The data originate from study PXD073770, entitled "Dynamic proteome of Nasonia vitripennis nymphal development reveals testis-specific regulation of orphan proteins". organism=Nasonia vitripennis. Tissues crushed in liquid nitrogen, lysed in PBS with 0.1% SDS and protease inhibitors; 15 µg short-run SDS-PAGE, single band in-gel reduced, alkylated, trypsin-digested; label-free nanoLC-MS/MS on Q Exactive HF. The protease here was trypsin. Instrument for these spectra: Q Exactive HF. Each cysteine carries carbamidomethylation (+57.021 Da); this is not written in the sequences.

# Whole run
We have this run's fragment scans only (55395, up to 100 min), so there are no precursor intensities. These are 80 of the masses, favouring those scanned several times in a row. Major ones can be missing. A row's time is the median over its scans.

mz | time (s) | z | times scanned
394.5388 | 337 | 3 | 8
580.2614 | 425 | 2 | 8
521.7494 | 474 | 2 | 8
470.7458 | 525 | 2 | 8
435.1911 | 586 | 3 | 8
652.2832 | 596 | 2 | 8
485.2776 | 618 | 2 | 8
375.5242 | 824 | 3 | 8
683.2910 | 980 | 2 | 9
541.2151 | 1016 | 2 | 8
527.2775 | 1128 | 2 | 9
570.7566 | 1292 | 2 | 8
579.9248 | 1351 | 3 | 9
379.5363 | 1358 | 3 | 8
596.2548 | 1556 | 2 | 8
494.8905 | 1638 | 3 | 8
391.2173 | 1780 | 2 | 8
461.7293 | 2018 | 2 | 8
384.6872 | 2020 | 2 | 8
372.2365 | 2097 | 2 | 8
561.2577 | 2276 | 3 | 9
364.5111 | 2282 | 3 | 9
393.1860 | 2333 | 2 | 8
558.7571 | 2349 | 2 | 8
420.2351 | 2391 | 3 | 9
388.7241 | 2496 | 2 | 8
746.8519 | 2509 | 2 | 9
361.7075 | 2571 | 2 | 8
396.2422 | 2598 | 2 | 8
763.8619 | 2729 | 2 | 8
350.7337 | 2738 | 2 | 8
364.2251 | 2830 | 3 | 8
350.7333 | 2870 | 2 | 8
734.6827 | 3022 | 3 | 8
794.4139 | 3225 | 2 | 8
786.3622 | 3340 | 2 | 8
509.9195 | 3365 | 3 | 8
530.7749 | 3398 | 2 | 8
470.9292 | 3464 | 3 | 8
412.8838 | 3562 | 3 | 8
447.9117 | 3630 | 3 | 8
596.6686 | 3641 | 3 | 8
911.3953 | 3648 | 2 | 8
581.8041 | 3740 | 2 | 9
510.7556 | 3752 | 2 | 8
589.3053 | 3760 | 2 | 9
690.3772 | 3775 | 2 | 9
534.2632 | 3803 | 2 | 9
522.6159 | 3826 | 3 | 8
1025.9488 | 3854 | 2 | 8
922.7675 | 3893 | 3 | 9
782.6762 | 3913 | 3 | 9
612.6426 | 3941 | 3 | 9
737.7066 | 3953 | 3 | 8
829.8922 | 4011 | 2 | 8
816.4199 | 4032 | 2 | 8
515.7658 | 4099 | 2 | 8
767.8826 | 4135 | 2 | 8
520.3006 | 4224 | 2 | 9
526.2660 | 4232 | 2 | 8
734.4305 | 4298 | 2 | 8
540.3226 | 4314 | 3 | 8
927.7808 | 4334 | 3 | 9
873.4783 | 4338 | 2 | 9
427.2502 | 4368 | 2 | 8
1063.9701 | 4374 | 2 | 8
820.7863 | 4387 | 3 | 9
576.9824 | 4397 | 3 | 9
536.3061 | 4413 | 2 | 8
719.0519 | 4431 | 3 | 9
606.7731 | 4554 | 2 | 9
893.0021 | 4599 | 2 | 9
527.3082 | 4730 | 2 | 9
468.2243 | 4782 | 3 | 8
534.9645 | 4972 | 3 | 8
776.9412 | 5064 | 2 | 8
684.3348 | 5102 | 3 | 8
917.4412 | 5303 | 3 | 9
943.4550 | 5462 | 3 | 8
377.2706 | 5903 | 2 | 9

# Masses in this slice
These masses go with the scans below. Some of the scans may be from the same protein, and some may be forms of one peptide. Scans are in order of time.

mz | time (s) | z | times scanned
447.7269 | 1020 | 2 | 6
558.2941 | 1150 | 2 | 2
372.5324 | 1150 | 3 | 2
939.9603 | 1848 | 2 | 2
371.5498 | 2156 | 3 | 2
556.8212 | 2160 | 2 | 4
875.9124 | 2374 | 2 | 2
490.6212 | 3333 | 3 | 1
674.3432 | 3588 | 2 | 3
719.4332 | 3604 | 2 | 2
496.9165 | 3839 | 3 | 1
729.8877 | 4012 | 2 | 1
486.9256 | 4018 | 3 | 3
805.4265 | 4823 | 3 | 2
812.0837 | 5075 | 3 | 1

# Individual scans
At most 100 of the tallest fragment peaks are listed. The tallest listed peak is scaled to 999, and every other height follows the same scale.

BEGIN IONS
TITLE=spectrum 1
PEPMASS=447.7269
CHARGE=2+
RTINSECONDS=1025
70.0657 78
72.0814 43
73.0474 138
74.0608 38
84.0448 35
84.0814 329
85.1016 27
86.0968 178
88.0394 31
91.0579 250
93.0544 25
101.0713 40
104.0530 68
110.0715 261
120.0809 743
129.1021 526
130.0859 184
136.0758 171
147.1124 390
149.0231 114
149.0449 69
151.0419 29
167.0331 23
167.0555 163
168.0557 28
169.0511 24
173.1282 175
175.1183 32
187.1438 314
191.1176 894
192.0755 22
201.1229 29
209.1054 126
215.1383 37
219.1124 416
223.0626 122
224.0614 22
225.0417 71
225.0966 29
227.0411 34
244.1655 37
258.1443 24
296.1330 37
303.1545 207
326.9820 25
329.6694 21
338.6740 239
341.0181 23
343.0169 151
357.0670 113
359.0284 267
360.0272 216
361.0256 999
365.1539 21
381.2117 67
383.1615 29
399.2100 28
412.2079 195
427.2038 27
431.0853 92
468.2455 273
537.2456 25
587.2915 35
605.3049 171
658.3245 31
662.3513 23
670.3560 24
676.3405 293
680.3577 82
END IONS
What each peak is: 84.08 = immonium K-NH3; 110.07 = immonium H; 120.08 = immonium F; 129.10 = y1-H2O; 130.09 = y1-NH3; 147.11 = y1; 191.12 = a2; 219.11 = b2; 225.10 = internal HS; 296.13 = internal AHS; 303.15 = y5(2+); 329.67 = y6-H2O(2+); 338.67 = y6(2+); 381.21 = y3; 399.21 = a4; 412.21 = y7(2+); 427.20 = b4; 468.25 = y4; 587.29 = y5-H2O; 605.30 = y5; 658.32 = y6-H2O; 676.34 = y6
Peptide candidates: {"AFAHSSFK": "99%"}
Protein: Isocitrate dehydrogenase [NADP] (A0A7M7GAJ9)

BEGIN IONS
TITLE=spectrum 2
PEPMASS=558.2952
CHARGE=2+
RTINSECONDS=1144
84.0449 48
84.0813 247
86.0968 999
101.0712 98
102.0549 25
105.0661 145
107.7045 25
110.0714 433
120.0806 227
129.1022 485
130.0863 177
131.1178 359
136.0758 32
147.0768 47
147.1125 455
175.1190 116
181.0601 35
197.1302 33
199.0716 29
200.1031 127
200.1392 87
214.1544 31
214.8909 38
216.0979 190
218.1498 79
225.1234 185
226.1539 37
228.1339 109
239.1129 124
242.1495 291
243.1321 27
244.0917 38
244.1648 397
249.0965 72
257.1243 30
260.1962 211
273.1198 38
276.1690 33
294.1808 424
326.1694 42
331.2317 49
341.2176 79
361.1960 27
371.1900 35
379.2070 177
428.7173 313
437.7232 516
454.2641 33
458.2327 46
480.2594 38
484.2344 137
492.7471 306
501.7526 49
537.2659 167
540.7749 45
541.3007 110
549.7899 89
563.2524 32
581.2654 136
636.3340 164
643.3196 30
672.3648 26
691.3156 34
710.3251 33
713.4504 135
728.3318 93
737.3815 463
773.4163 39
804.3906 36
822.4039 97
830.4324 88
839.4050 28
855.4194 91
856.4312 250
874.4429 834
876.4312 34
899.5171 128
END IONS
What each peak is: 84.04 = immonium E-H2O; 84.08 = immonium K-NH3; 86.10 = immonium L/I; 101.07 = immonium Q; 102.05 = immonium E; 110.07 = immonium H; 120.08 = immonium F; 129.10 = y1-H2O; 130.09 = y1-NH3; 147.11 = y1; 214.15 = a2; 225.12 = b2-NH3; 239.11 = internal HT; 242.15 = b2; 244.09 = internal NE; 276.17 = y2-H2O; 294.18 = y2; 361.20 = b3-H2O; 379.21 = b3; 428.72 = y7-H2O(2+); 437.72 = y7(2+); 480.26 = b4; 492.75 = y8-H2O(2+); 501.75 = y8(2+); 537.27 = y4; 636.33 = y5; 737.38 = y6; 804.39 = b7-H2O; 822.40 = b7; 856.43 = y7-H2O; 874.44 = y7
Peptide candidates: {"IQHTVNEFK": "99%"}
Protein: Isocitrate dehydrogenase [NADP] (A0A7M7GAJ9)
Apparently also in the isolation window: SQGEPIKDLK, charge 2, m/z 557.81; its peaks: 216.10 = b2; 260.20 = y2; 273.12 = b3; 713.45 = y6; 855.42 = b8; 899.52 = y8

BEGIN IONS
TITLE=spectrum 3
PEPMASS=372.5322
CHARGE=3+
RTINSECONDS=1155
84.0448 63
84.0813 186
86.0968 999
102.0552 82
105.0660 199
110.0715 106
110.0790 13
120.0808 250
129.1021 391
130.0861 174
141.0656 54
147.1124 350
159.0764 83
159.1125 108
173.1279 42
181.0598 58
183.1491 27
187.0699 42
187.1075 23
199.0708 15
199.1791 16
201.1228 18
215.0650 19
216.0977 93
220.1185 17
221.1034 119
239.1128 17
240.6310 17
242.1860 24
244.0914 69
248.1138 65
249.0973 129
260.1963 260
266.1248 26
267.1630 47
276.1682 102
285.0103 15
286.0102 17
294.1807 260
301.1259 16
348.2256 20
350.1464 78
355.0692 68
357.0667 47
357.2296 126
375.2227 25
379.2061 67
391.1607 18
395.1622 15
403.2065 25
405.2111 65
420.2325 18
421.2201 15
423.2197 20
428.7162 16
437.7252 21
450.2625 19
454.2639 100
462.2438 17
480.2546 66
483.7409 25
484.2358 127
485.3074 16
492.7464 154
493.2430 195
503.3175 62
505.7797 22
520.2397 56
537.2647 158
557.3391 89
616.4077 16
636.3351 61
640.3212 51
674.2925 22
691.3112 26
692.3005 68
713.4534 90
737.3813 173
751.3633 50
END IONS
Same neutral mass as scan 2, at another charge and at about the same time. Recurring here: that scan's b3, b4, y1, y2, y4, y5, y6 and y7(2+).
What each peak is: 84.04 = immonium E-H2O; 84.08 = immonium K-NH3; 86.10 = immonium L/I; 102.06 = immonium E; 110.07 = immonium H; 120.08 = immonium F; 129.10 = y1-H2O; 130.09 = y1-NH3; 147.11 = y1; 173.13 = internal TV-CO; 201.12 = internal TV; 216.10 = internal NE-CO; 221.10 = internal HT-H2O; 239.11 = internal HT; 240.63 = b4(2+); 244.09 = internal NE; 266.12 = internal QH; 276.17 = y2-H2O; 294.18 = y2; 379.21 = b3; 391.16 = internal NEF; 405.21 = y3-H2O; 423.22 = y3; 428.72 = y7-H2O(2+); 437.73 = y7(2+); 462.24 = b4-H2O; 480.25 = b4; 492.75 = y8-H2O(2+); 493.24 = y8-NH3(2+); 520.24 = y4-NH3; 537.26 = y4; 636.34 = y5; 737.38 = y6
Peptide candidates: {"IQHTVNEFK": "99%"}
Protein: Isocitrate dehydrogenase [NADP] (A0A7M7GAJ9)

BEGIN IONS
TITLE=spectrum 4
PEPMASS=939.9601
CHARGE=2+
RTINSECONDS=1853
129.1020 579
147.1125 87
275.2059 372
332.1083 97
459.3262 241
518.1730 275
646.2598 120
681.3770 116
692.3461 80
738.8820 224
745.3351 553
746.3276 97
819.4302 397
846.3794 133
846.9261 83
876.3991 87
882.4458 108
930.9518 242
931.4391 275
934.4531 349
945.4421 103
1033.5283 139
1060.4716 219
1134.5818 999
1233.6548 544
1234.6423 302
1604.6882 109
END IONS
What each peak is: 129.10 = y1-H2O; 147.11 = y1; 275.21 = y2; 332.11 = internal TDD; 459.33 = y4; 518.17 = b5; 646.26 = b6; 681.38 = y12(2+); 738.88 = y13(2+); 745.34 = b7; 746.33 = b14(2+); 819.43 = y7; 846.38 = b8; 846.93 = y15(2+); 882.45 = y16(2+); 930.95 = parent-H2O(2+); 931.44 = parent-NH3(2+); 934.45 = y8; 945.44 = b9; 1033.53 = y9; 1060.47 = b10; 1134.58 = y10; 1233.65 = y11; 1604.69 = b15
Peptide candidates: {"DATDDKVTVDCAEAIKK": "99%"}
Protein: Isocitrate dehydrogenase [NADP] (A0A7M7GAJ9)

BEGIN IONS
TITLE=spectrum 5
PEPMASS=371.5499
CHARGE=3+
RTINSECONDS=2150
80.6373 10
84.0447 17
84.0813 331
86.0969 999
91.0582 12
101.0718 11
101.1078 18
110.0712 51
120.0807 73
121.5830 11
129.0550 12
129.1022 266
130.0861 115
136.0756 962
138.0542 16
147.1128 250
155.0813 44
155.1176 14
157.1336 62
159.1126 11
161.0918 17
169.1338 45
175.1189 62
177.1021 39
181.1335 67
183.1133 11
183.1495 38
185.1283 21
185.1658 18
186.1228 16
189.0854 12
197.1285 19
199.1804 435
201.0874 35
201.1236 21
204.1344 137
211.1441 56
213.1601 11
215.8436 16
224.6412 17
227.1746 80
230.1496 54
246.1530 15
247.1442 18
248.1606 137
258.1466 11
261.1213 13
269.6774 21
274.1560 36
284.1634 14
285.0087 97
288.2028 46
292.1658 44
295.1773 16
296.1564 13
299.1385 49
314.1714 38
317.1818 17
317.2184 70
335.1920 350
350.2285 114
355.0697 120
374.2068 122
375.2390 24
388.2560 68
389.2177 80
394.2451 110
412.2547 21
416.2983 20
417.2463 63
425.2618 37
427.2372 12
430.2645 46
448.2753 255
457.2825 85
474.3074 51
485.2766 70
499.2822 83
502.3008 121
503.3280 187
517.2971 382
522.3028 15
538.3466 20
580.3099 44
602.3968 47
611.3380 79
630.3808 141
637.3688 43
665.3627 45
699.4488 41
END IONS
What each peak is: 84.08 = immonium K-NH3; 86.10 = immonium L/I; 101.11 = a1; 129.10 = y1-H2O; 130.09 = y1-NH3; 136.08 = immonium Y; 147.11 = y1; 161.09 = internal ST-CO; 183.11 = internal LS-H2O; 183.15 = internal PL-CO; 189.09 = internal ST; 201.12 = internal LS; 211.14 = internal PL; 224.64 = y4(2+); 230.15 = y2-H2O; 248.16 = y2; 261.12 = internal YP; 274.16 = b2-H2O; 292.17 = b2; 317.18 = y3-H2O; 335.19 = y3; 374.21 = internal YPL; 389.22 = b3; 430.26 = y4-H2O; 448.28 = y4; 474.31 = a4; 485.28 = b4-NH3; 502.30 = b4; 611.34 = y5; 637.37 = a5; 665.36 = b5
Peptide candidates: {"KYPLYLSTK": "99%"}
Protein: Isocitrate dehydrogenase [NADP] (A0A7M7GAJ9)
Apparently also in the isolation window: LIEALGK, charge 2, m/z 372.24; its peaks: 204.13 = y2; 227.17 = b2; 317.22 = y3; 388.26 = y4; 517.30 = y5; 630.38 = y6

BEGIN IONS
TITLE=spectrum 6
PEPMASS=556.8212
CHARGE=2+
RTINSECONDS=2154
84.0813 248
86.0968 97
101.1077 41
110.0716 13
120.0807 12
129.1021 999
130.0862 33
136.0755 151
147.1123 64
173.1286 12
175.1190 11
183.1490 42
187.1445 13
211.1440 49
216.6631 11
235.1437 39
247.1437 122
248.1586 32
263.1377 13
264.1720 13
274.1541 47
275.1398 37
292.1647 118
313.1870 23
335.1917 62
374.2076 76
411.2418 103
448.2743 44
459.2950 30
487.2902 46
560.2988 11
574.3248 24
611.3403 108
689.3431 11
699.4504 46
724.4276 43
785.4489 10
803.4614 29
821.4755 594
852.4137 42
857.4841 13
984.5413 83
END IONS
Same neutral mass as scan 5, in a different charge state and at about the same time. Recurring here: that scan's b2, y1, y2, y3, y4 and y5.
What each peak is: 84.08 = immonium K-NH3; 86.10 = immonium L/I; 101.11 = a1; 129.10 = y1-H2O; 130.09 = y1-NH3; 136.08 = immonium Y; 147.11 = y1; 183.15 = internal PL-CO; 211.14 = internal PL; 248.16 = y2; 264.17 = a2; 274.15 = b2-H2O; 275.14 = b2-NH3; 292.16 = b2; 335.19 = y3; 374.21 = internal YPL; 411.24 = y7(2+); 448.27 = y4; 487.29 = internal PLYL; 574.32 = internal PLYLS; 611.34 = y5; 724.43 = y6; 803.46 = y7-H2O; 821.48 = y7; 984.54 = y8
Peptide candidates: {"KYPLYLSTK": "99%"}
Protein: Isocitrate dehydrogenase [NADP] (A0A7M7GAJ9)

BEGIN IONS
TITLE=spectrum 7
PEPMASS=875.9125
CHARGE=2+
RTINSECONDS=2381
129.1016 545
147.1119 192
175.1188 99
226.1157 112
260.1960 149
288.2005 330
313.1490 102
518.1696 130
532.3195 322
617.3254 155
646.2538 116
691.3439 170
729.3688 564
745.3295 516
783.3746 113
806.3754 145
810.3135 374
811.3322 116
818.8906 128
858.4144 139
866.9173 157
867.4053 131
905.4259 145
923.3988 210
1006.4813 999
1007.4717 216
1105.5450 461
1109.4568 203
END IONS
Against scan 4, the neutral mass is about 128.10 Da lighter. The peaks in common include scan 4's b5, b6, b7 and y1. Moved by the same mass: that scan's y7 to 691.34 (y6 here), y8 to 806.38 (y7 here), y9 to 905.43 (y8 here), y10 to 1006.48 (y9 here), y11 to 1105.55 (y10 here).
What each peak is: 129.10 = y1-H2O; 147.11 = y1; 260.20 = y2; 518.17 = b5; 617.33 = y11(2+); 646.25 = b6; 691.34 = y6; 745.33 = b7; 806.38 = y7; 866.92 = parent-H2O(2+); 867.41 = parent-NH3(2+); 905.43 = y8; 1006.48 = y9; 1105.55 = y10
Peptide candidates: {"DATDDKVTVDCAEAIK": "99%"}
Protein: Isocitrate dehydrogenase [NADP] (A0A7M7GAJ9)

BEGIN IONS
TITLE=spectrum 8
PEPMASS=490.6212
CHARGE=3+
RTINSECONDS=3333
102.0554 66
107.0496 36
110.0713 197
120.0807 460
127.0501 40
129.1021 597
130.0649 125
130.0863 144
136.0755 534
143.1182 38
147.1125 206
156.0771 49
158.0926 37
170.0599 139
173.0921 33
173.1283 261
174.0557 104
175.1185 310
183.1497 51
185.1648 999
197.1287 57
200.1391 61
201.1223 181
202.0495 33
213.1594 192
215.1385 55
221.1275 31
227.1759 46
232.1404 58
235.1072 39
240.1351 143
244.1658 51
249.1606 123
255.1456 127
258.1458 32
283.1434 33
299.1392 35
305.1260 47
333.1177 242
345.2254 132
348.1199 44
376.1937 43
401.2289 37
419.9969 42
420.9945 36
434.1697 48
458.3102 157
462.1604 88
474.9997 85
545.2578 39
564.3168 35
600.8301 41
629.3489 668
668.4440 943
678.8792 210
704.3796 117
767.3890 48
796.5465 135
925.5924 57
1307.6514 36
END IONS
What each peak is: 102.06 = immonium E; 158.09 = y1-NH3; 175.12 = y1; 185.16 = a2; 213.16 = b2; 227.18 = internal II; 232.14 = y2; 240.14 = internal EK-H2O; 258.15 = internal EK; 333.12 = internal GGW(diox); 345.23 = y3; 348.12 = internal W(diox)E; 458.31 = y4; 462.16 = internal GGW(diox)E; 600.83 = y10(2+); 629.35 = y11(2+); 668.44 = y6; 678.88 = y12(2+); 796.55 = y7; 925.59 = y8
Peptide candidates: {"LVGGW(diox)EKPIIIGR": "85%", "something else": "15%"}
Protein: Isocitrate dehydrogenase [NADP] (A0A7M7GAJ9)

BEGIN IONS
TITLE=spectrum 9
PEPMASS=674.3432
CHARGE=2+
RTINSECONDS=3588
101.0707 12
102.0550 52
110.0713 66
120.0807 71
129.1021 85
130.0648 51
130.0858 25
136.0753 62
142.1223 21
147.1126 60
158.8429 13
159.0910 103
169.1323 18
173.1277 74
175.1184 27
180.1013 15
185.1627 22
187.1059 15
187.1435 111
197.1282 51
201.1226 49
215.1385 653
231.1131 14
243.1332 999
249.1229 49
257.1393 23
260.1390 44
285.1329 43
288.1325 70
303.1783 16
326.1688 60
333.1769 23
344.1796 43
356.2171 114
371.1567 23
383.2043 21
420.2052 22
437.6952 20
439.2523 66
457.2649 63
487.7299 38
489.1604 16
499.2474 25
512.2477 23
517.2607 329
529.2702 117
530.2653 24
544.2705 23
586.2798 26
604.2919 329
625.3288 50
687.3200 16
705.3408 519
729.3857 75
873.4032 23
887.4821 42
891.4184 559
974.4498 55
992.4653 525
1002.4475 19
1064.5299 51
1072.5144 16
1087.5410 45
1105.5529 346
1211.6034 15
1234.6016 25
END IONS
What each peak is: 102.06 = immonium E; 129.10 = y1-H2O; 130.09 = y1-NH3; 147.11 = y1; 159.09 = immonium W; 215.14 = a2; 243.13 = b2; 260.14 = internal TW-CO; 288.13 = internal TW; 326.17 = internal ELT-H2O; 333.18 = y3; 344.18 = internal ELT; 356.22 = b3; 371.16 = internal PSGE; 420.21 = y4; 437.70 = y8-NH3(2+); 439.25 = b4-H2O; 457.26 = b4; 487.73 = y9-H2O(2+); 499.25 = y5-H2O; 517.26 = y5; 544.27 = y10-H2O(2+); 586.28 = y6-H2O; 604.29 = y6; 625.33 = b5-H2O; 705.34 = y7; 873.40 = y8-H2O; 891.42 = y8; 974.45 = y9-H2O; 992.47 = y9; 1087.54 = y10-H2O; 1105.55 = y10; 1234.60 = y11
Peptide candidates: {"LELTWTSPSGEK": "99%"}
Protein: Isocitrate dehydrogenase [NADP] (A0A7M7GAJ9)

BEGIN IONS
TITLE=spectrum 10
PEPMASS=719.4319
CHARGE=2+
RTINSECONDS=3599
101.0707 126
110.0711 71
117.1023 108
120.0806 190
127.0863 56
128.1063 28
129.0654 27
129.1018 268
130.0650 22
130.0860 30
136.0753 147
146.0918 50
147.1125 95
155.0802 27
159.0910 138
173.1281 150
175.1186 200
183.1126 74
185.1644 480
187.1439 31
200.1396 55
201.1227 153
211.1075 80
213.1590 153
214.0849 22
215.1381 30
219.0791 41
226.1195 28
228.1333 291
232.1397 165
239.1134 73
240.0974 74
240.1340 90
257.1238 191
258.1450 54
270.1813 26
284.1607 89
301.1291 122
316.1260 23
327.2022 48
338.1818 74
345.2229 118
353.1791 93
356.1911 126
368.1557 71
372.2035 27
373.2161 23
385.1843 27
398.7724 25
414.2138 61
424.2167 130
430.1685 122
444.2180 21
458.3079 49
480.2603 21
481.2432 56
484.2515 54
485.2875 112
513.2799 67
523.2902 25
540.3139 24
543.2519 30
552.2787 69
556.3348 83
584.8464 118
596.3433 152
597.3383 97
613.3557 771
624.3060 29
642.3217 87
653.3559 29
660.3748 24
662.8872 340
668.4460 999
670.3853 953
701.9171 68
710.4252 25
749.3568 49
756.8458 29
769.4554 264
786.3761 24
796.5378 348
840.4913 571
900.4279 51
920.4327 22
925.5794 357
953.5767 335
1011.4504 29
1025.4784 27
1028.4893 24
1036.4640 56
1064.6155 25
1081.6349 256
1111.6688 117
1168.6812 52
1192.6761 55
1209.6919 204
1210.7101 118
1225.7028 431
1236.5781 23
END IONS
Relative to scan 8, the neutral mass is about 31.99 Da lighter. Shared peaks include that scan's b2, y1, y2, y3, y4, y6, y7 and y8. Moved by the same mass, divided by the ion's charge: scan 8's y10(2+) to 584.85, y11(2+) to 613.36, y12(2+) to 662.89.
What each peak is: 159.09 = immonium W; 175.12 = y1; 185.16 = a2; 213.16 = b2; 232.14 = y2; 240.13 = internal EK-H2O; 258.15 = internal EK; 270.18 = b3; 301.13 = internal GGW; 316.13 = internal WE; 327.20 = b4; 345.22 = y3; 398.77 = y7(2+); 430.17 = internal GGWE; 458.31 = y4; 485.29 = a5; 513.28 = b5; 556.33 = y9(2+); 584.85 = y10(2+); 613.36 = y11(2+); 624.31 = b6-H2O; 642.32 = b6; 662.89 = y12(2+); 668.45 = y6; 710.43 = parent-H2O(2+); 796.54 = y7; 925.58 = y8; 1111.67 = y9; 1168.68 = y10; 1225.70 = y11
Peptide candidates: {"LVGGWEKPIIIGR": "99%"}
Protein: Isocitrate dehydrogenase [NADP] (A0A7M7GAJ9)
Apparently also in the isolation window: VQQQLAVPGVLER, charge 2, m/z 718.92; its peaks: 228.13 = b2; 356.19 = b3; 484.25 = b4; 597.34 = b5; 670.39 = y6; 769.46 = y7; 840.49 = y8; 953.58 = y9; 1081.63 = y10; 1209.69 = y11

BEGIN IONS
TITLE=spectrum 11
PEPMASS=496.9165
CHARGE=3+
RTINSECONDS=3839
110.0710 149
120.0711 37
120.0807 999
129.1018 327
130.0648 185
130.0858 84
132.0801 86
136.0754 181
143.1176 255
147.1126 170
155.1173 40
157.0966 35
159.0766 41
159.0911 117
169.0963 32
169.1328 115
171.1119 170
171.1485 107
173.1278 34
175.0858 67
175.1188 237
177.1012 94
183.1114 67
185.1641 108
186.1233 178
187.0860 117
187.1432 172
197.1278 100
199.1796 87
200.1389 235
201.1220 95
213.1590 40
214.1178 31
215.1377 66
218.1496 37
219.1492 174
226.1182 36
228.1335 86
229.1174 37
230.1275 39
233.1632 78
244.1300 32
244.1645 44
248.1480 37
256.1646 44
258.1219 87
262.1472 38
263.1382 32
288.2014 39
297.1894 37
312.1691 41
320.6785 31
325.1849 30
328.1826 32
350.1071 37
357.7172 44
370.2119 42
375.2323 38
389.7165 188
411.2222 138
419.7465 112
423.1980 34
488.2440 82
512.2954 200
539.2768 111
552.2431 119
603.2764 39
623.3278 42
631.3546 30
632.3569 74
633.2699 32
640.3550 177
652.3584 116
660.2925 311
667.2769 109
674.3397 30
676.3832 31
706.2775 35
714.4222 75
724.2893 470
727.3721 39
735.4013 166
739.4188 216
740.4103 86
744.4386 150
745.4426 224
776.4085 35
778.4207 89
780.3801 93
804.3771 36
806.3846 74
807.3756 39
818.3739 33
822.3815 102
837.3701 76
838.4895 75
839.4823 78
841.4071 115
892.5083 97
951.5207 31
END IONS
What each peak is: 175.12 = y1; 226.12 = b3; 297.19 = a4; 325.18 = b4; 423.20 = y3; 488.24 = y4-CH4SO; 539.28 = b6; 552.24 = y4; 652.36 = b7; 660.29 = y6-CH4SO; 667.28 = y5; 706.28 = y6-H2O; 724.29 = y6; 837.37 = y7
Peptide candidates: {"AGPVVDILGDEM(ox)TR": "90%"}
Protein: Isocitrate dehydrogenase [NADP] (A0A7M7GAJ9)

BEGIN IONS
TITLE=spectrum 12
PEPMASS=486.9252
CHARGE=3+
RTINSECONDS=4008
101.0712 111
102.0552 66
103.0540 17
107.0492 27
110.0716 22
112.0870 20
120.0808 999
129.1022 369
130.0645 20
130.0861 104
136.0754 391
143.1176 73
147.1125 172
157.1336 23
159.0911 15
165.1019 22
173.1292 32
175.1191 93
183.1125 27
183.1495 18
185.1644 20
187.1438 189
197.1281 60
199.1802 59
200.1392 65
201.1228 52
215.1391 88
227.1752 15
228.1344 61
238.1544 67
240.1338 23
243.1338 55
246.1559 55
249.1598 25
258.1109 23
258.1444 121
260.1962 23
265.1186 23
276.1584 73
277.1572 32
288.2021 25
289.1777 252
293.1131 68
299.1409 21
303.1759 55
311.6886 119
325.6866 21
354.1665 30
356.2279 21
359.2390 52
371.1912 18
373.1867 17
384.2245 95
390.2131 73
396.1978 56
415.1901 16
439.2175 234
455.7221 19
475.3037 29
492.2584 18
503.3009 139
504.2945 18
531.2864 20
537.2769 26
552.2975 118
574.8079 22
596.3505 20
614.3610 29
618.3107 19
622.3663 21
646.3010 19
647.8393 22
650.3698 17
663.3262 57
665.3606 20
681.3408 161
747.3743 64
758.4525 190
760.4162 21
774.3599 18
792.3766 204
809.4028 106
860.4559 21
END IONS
What each peak is: 101.07 = immonium Q; 102.06 = immonium E; 120.08 = immonium F; 129.10 = y1-H2O; 130.09 = y1-NH3; 136.08 = immonium Y; 147.11 = y1; 200.14 = internal NI-CO; 215.14 = internal EI-CO; 228.13 = internal NI; 243.13 = internal EI; 258.14 = y2-H2O; 265.12 = internal YE-CO; 276.16 = y2; 293.11 = internal YE; 325.69 = b5(2+); 356.23 = internal KNI; 371.19 = internal QEI; 373.19 = b3-NH3; 390.21 = b3; 396.20 = y6-H2O(2+); 439.22 = y3; 475.30 = a4; 503.30 = b4; 552.30 = y4; 622.37 = a5; 647.84 = b10-H2O(2+); 650.37 = b5; 663.33 = y5-H2O; 681.34 = y5; 760.42 = b6-H2O; 792.38 = y6-NH3; 809.40 = y6
Peptide candidates: {"FKNIFQEIYEK": "99%"}
Protein: Isocitrate dehydrogenase [NADP] (A0A7M7GAJ9)

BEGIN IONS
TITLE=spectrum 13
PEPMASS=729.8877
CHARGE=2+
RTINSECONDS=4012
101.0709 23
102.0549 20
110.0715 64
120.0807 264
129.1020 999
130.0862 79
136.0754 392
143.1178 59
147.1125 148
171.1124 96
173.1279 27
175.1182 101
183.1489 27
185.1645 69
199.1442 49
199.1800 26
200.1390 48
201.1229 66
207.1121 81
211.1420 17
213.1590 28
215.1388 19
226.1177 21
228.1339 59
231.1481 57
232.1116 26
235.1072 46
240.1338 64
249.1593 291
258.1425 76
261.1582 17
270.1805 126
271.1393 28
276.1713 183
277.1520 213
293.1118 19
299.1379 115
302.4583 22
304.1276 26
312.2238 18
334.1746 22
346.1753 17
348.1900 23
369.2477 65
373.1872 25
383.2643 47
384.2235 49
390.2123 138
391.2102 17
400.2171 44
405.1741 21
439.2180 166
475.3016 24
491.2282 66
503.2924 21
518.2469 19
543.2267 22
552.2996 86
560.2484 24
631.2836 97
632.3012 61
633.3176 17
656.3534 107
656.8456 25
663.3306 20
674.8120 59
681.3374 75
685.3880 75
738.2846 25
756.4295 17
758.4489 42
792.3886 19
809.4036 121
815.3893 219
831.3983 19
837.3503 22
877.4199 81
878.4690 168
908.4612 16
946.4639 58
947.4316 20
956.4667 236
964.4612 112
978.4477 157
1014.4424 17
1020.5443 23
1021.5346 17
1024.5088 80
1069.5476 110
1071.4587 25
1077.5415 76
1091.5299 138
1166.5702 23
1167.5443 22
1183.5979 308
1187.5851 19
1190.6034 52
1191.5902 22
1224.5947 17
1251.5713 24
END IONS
The same neutral mass as scan 12, at another charge and at about the same time. Shared peaks include that scan's b3, b4, y1, y3, y4, y5 and y6.
What each peak is: 101.07 = immonium Q; 102.05 = immonium E; 120.08 = immonium F; 129.10 = y1-H2O; 130.09 = y1-NH3; 136.08 = immonium Y; 147.11 = y1; 258.14 = y2-H2O; 276.17 = b2; 373.19 = b3-NH3; 390.21 = b3; 405.17 = internal FQE; 439.22 = y3; 475.30 = a4; 503.29 = b4; 552.30 = y4; 656.35 = y10(2+); 663.33 = y5-H2O; 681.34 = y5; 792.39 = y6-NH3; 809.40 = y6; 956.47 = y7; 1020.54 = b8; 1069.55 = y8; 1166.57 = b9-NH3; 1183.60 = b9
Peptide candidates: {"FKNIFQEIYEK": "99%"}
Protein: Isocitrate dehydrogenase [NADP] (A0A7M7GAJ9)

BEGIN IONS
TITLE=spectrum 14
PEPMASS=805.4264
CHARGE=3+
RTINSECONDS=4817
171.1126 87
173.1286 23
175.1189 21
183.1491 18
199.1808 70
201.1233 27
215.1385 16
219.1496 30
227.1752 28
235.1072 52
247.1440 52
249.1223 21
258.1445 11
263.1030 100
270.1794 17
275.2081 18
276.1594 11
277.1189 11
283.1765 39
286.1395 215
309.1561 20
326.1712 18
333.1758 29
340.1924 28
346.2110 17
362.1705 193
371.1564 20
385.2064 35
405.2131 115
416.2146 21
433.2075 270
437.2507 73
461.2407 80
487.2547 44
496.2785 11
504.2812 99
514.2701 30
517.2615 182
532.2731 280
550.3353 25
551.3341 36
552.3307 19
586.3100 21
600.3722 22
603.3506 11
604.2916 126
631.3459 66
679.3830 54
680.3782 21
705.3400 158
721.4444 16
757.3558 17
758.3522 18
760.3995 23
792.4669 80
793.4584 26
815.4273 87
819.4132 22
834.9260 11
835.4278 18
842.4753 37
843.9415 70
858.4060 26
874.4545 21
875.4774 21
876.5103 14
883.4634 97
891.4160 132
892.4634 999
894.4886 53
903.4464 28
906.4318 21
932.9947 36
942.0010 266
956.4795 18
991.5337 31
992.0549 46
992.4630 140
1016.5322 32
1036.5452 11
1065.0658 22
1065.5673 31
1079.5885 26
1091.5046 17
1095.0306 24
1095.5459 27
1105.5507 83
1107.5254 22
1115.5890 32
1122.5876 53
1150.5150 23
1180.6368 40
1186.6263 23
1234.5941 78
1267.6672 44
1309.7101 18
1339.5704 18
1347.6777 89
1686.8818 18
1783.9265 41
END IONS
Relative to scan 9, the neutral mass is about 1066.59 Da heavier. The peaks in common include that scan's y3, y5, y6, y7, y8, y9, y10 and y11. Shifted by that mass: that scan's b2 to 1309.71 (b13 here).
What each peak is: 171.11 = b2; 215.14 = internal LT; 219.15 = internal FV-CO; 235.11 = internal DF-CO; 247.14 = internal FV; 258.14 = a3; 263.10 = internal DF; 276.16 = y2; 283.18 = internal PGK; 286.14 = b3; 309.16 = internal PGPG; 333.18 = y3; 346.21 = internal FVV; 362.17 = internal VDF; 371.16 = internal PSGE; 405.21 = a4; 433.21 = b4; 437.25 = internal PGPGK; 461.24 = internal VDFV; 504.28 = a5; 514.27 = b5-H2O; 517.26 = y5; 532.27 = b5; 550.34 = internal PGPGKL; 603.35 = a6; 604.29 = y6; 631.35 = b6; 705.34 = y7; 815.43 = y15(2+); 834.93 = y16-H2O(2+); 835.43 = y16-NH3(2+); 843.94 = y16(2+); 883.46 = y17-H2O(2+); 891.42 = y8; 892.46 = y17(2+); 932.99 = y18-H2O(2+); 942.00 = y18(2+); 991.53 = y19(2+); 992.46 = y9; 1065.07 = y20(2+); 1065.57 = y20(2+) 13C; 1105.55 = y10; 1122.59 = y21(2+); 1234.59 = y11; 1309.71 = b13; 1347.68 = y12; 1686.88 = y16; 1783.93 = y17
Peptide candidates: {"AVDFVVPGPGKLELTWTSPSGEK": "99%"}
Protein: Isocitrate dehydrogenase [NADP] (A0A7M7GAJ9)
Apparently also in the isolation window: VPDLAVLEQLQEEK, charge 2, m/z 805.94; its peaks: 496.28 = b5; 903.45 = y7; 1115.59 = y9; 1186.63 = y10

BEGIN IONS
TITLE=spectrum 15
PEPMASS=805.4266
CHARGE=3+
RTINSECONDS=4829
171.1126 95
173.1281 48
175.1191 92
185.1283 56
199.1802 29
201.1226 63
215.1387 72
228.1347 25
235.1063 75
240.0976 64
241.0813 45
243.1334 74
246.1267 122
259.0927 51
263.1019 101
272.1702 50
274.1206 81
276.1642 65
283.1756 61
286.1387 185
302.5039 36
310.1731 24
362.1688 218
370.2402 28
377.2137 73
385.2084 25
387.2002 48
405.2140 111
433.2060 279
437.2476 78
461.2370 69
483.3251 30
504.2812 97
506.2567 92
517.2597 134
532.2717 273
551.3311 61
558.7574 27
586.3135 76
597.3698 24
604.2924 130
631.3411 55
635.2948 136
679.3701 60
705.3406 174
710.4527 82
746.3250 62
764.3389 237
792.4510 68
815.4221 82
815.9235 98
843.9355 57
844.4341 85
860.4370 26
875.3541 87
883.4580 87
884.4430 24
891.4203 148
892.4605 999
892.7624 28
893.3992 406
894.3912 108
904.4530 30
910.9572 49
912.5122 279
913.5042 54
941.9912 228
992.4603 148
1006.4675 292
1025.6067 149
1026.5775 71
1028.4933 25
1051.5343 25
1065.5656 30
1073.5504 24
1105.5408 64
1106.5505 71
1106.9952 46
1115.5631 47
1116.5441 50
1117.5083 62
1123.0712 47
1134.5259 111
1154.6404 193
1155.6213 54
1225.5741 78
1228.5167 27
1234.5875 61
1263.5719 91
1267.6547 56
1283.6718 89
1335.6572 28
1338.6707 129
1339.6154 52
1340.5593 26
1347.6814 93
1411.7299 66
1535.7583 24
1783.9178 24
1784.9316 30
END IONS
The same precursor as scan 14 and at about the same time. Recurring here: scan 14's y10, y11, y12, y15(2+), y16(2+), y17, y17(2+) and y18(2+).
What each peak is: 171.11 = b2; 283.18 = internal PGK; 286.14 = b3; 362.17 = internal VDF; 405.21 = a4; 433.21 = b4; 437.25 = internal PGPGK; 461.24 = internal VDFV; 504.28 = a5; 517.26 = y5; 532.27 = b5; 604.29 = y6; 631.34 = b6; 705.34 = y7; 815.42 = y15(2+); 815.92 = y15(2+) 13C; 843.94 = y16(2+); 844.43 = y16(2+) 13C; 883.46 = y17-H2O(2+); 891.42 = y8; 892.46 = y17(2+); 941.99 = y18(2+); 992.46 = y9; 1105.54 = y10; 1106.55 = y10 13C; 1234.59 = y11; 1347.68 = y12; 1783.92 = y17; 1784.93 = y17 13C
Peptide candidates: {"AVDFVVPGPGKLELTWTSPSGEK": "99%"}
Protein: Isocitrate dehydrogenase [NADP] (A0A7M7GAJ9)
Apparently also in the isolation window: KLQLNISDLEEQLEEEETTR, charge 3, m/z 806.40; its peaks: 175.12 = y1; 276.16 = y2; 370.24 = b3; 377.21 = y3; 483.33 = b4; 506.26 = y4; 597.37 = b5; 635.29 = y5; 710.45 = b6; 764.34 = y6; 912.51 = b8; 1006.47 = y8; 1134.53 = y9; 1154.64 = b10; 1263.57 = y10; 1283.67 = b11; 1411.73 = b12

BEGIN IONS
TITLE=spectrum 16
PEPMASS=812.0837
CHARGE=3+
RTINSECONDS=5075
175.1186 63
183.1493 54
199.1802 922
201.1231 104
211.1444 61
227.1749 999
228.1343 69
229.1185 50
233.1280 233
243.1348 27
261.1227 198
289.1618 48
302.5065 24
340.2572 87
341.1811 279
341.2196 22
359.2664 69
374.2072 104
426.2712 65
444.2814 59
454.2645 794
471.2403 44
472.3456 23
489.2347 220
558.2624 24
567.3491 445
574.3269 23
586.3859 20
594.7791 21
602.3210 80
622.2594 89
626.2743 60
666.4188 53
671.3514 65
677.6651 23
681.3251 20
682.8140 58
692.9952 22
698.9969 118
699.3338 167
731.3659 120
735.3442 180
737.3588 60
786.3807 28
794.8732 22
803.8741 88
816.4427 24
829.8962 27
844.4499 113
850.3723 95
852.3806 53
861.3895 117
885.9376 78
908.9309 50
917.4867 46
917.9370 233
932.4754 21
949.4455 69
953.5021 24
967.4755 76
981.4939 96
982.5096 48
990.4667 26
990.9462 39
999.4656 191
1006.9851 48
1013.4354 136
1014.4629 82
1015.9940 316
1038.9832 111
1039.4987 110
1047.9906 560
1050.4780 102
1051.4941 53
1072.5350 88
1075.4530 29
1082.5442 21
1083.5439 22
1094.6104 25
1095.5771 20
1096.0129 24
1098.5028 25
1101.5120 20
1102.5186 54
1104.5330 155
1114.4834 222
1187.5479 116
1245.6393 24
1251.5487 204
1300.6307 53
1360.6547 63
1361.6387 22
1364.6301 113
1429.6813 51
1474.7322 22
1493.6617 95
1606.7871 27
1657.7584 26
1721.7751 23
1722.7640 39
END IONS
What each peak is: 175.12 = y1; 183.15 = internal LP-CO; 199.18 = a2; 201.12 = internal LD-CO; 211.14 = internal LP; 227.17 = b2; 229.12 = internal LD; 233.13 = internal PY-CO; 243.13 = internal IE; 261.12 = internal PY; 289.16 = y2; 340.26 = b3; 374.21 = internal LPY; 471.24 = internal LDIE; 489.23 = internal PYLD; 558.26 = y5-CH4SO; 602.32 = internal PYLDI; 622.26 = y5; 626.27 = y10(2+); 682.81 = y11(2+); 699.00 = y17(3+); 699.33 = y17(3+) 13C; 735.34 = y6; 794.87 = y13-H2O(2+); 803.87 = y13(2+); 850.37 = y7; 852.38 = y14-H2O(2+); 861.39 = y14(2+); 885.94 = y15-CH4SO(2+); 908.93 = y15-H2O(2+); 917.94 = y15(2+); 990.47 = y16-H2O(2+); 990.95 = y16-NH3(2+); 999.47 = y16(2+); 1013.44 = y8; 1015.99 = y17-CH4SO(2+); 1038.98 = y17-H2O(2+); 1047.99 = y17(2+); 1050.48 = y9-CH4SO; 1072.54 = y18-CH4SO(2+); 1096.01 = y18-NH3(2+); 1104.53 = y18(2+); 1114.48 = y9; 1187.55 = y10-CH4SO; 1251.55 = y10; 1300.63 = y11-CH4SO; 1364.63 = y11; 1493.66 = y12; 1721.78 = y14; 1722.76 = y14 13C
Peptide candidates: {"LILPYLDIELHTYDLGM(ox)ENR": "99%"}
Protein: Isocitrate dehydrogenase [NADP] (A0A7M7GAJ9)

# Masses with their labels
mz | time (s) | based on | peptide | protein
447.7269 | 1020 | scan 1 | AFAHSSFK | Isocitrate dehydrogenase [NADP] (A0A7M7GAJ9)
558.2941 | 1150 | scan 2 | IQHTVNEFK | Isocitrate dehydrogenase [NADP] (A0A7M7GAJ9)
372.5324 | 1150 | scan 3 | IQHTVNEFK | Isocitrate dehydrogenase [NADP] (A0A7M7GAJ9)
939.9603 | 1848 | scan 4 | DATDDKVTVDCAEAIKK | Isocitrate dehydrogenase [NADP] (A0A7M7GAJ9)
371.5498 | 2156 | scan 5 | KYPLYLSTK | Isocitrate dehydrogenase [NADP] (A0A7M7GAJ9)
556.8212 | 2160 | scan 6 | KYPLYLSTK | Isocitrate dehydrogenase [NADP] (A0A7M7GAJ9)
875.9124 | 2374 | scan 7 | DATDDKVTVDCAEAIK | Isocitrate dehydrogenase [NADP] (A0A7M7GAJ9)
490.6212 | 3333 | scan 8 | LVGGW(diox)EKPIIIGR | Isocitrate dehydrogenase [NADP] (A0A7M7GAJ9)
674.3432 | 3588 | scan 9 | LELTWTSPSGEK | Isocitrate dehydrogenase [NADP] (A0A7M7GAJ9)
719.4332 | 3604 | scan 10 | LVGGWEKPIIIGR | Isocitrate dehydrogenase [NADP] (A0A7M7GAJ9)
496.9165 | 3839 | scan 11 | AGPVVDILGDEM(ox)TR | Isocitrate dehydrogenase [NADP] (A0A7M7GAJ9)
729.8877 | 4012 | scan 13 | FKNIFQEIYEK | Isocitrate dehydrogenase [NADP] (A0A7M7GAJ9)
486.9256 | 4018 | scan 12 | FKNIFQEIYEK | Isocitrate dehydrogenase [NADP] (A0A7M7GAJ9)
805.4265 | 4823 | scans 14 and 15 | AVDFVVPGPGKLELTWTSPSGEK | Isocitrate dehydrogenase [NADP] (A0A7M7GAJ9)
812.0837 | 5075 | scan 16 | LILPYLDIELHTYDLGM(ox)ENR | Isocitrate dehydrogenase [NADP] (A0A7M7GAJ9)

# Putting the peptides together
- Scans 1, 2, 3, 4, 5, 6, 7, 8, 9, 10, 11, 12, 13, 14, 15 and 16: 11 peptides of Isocitrate dehydrogenase [NADP] (A0A7M7GAJ9). These scans cover residues 77-90, 100-136, 190-202, 211-242, 259-266, 272-280 and 291-301 of its 479 residues.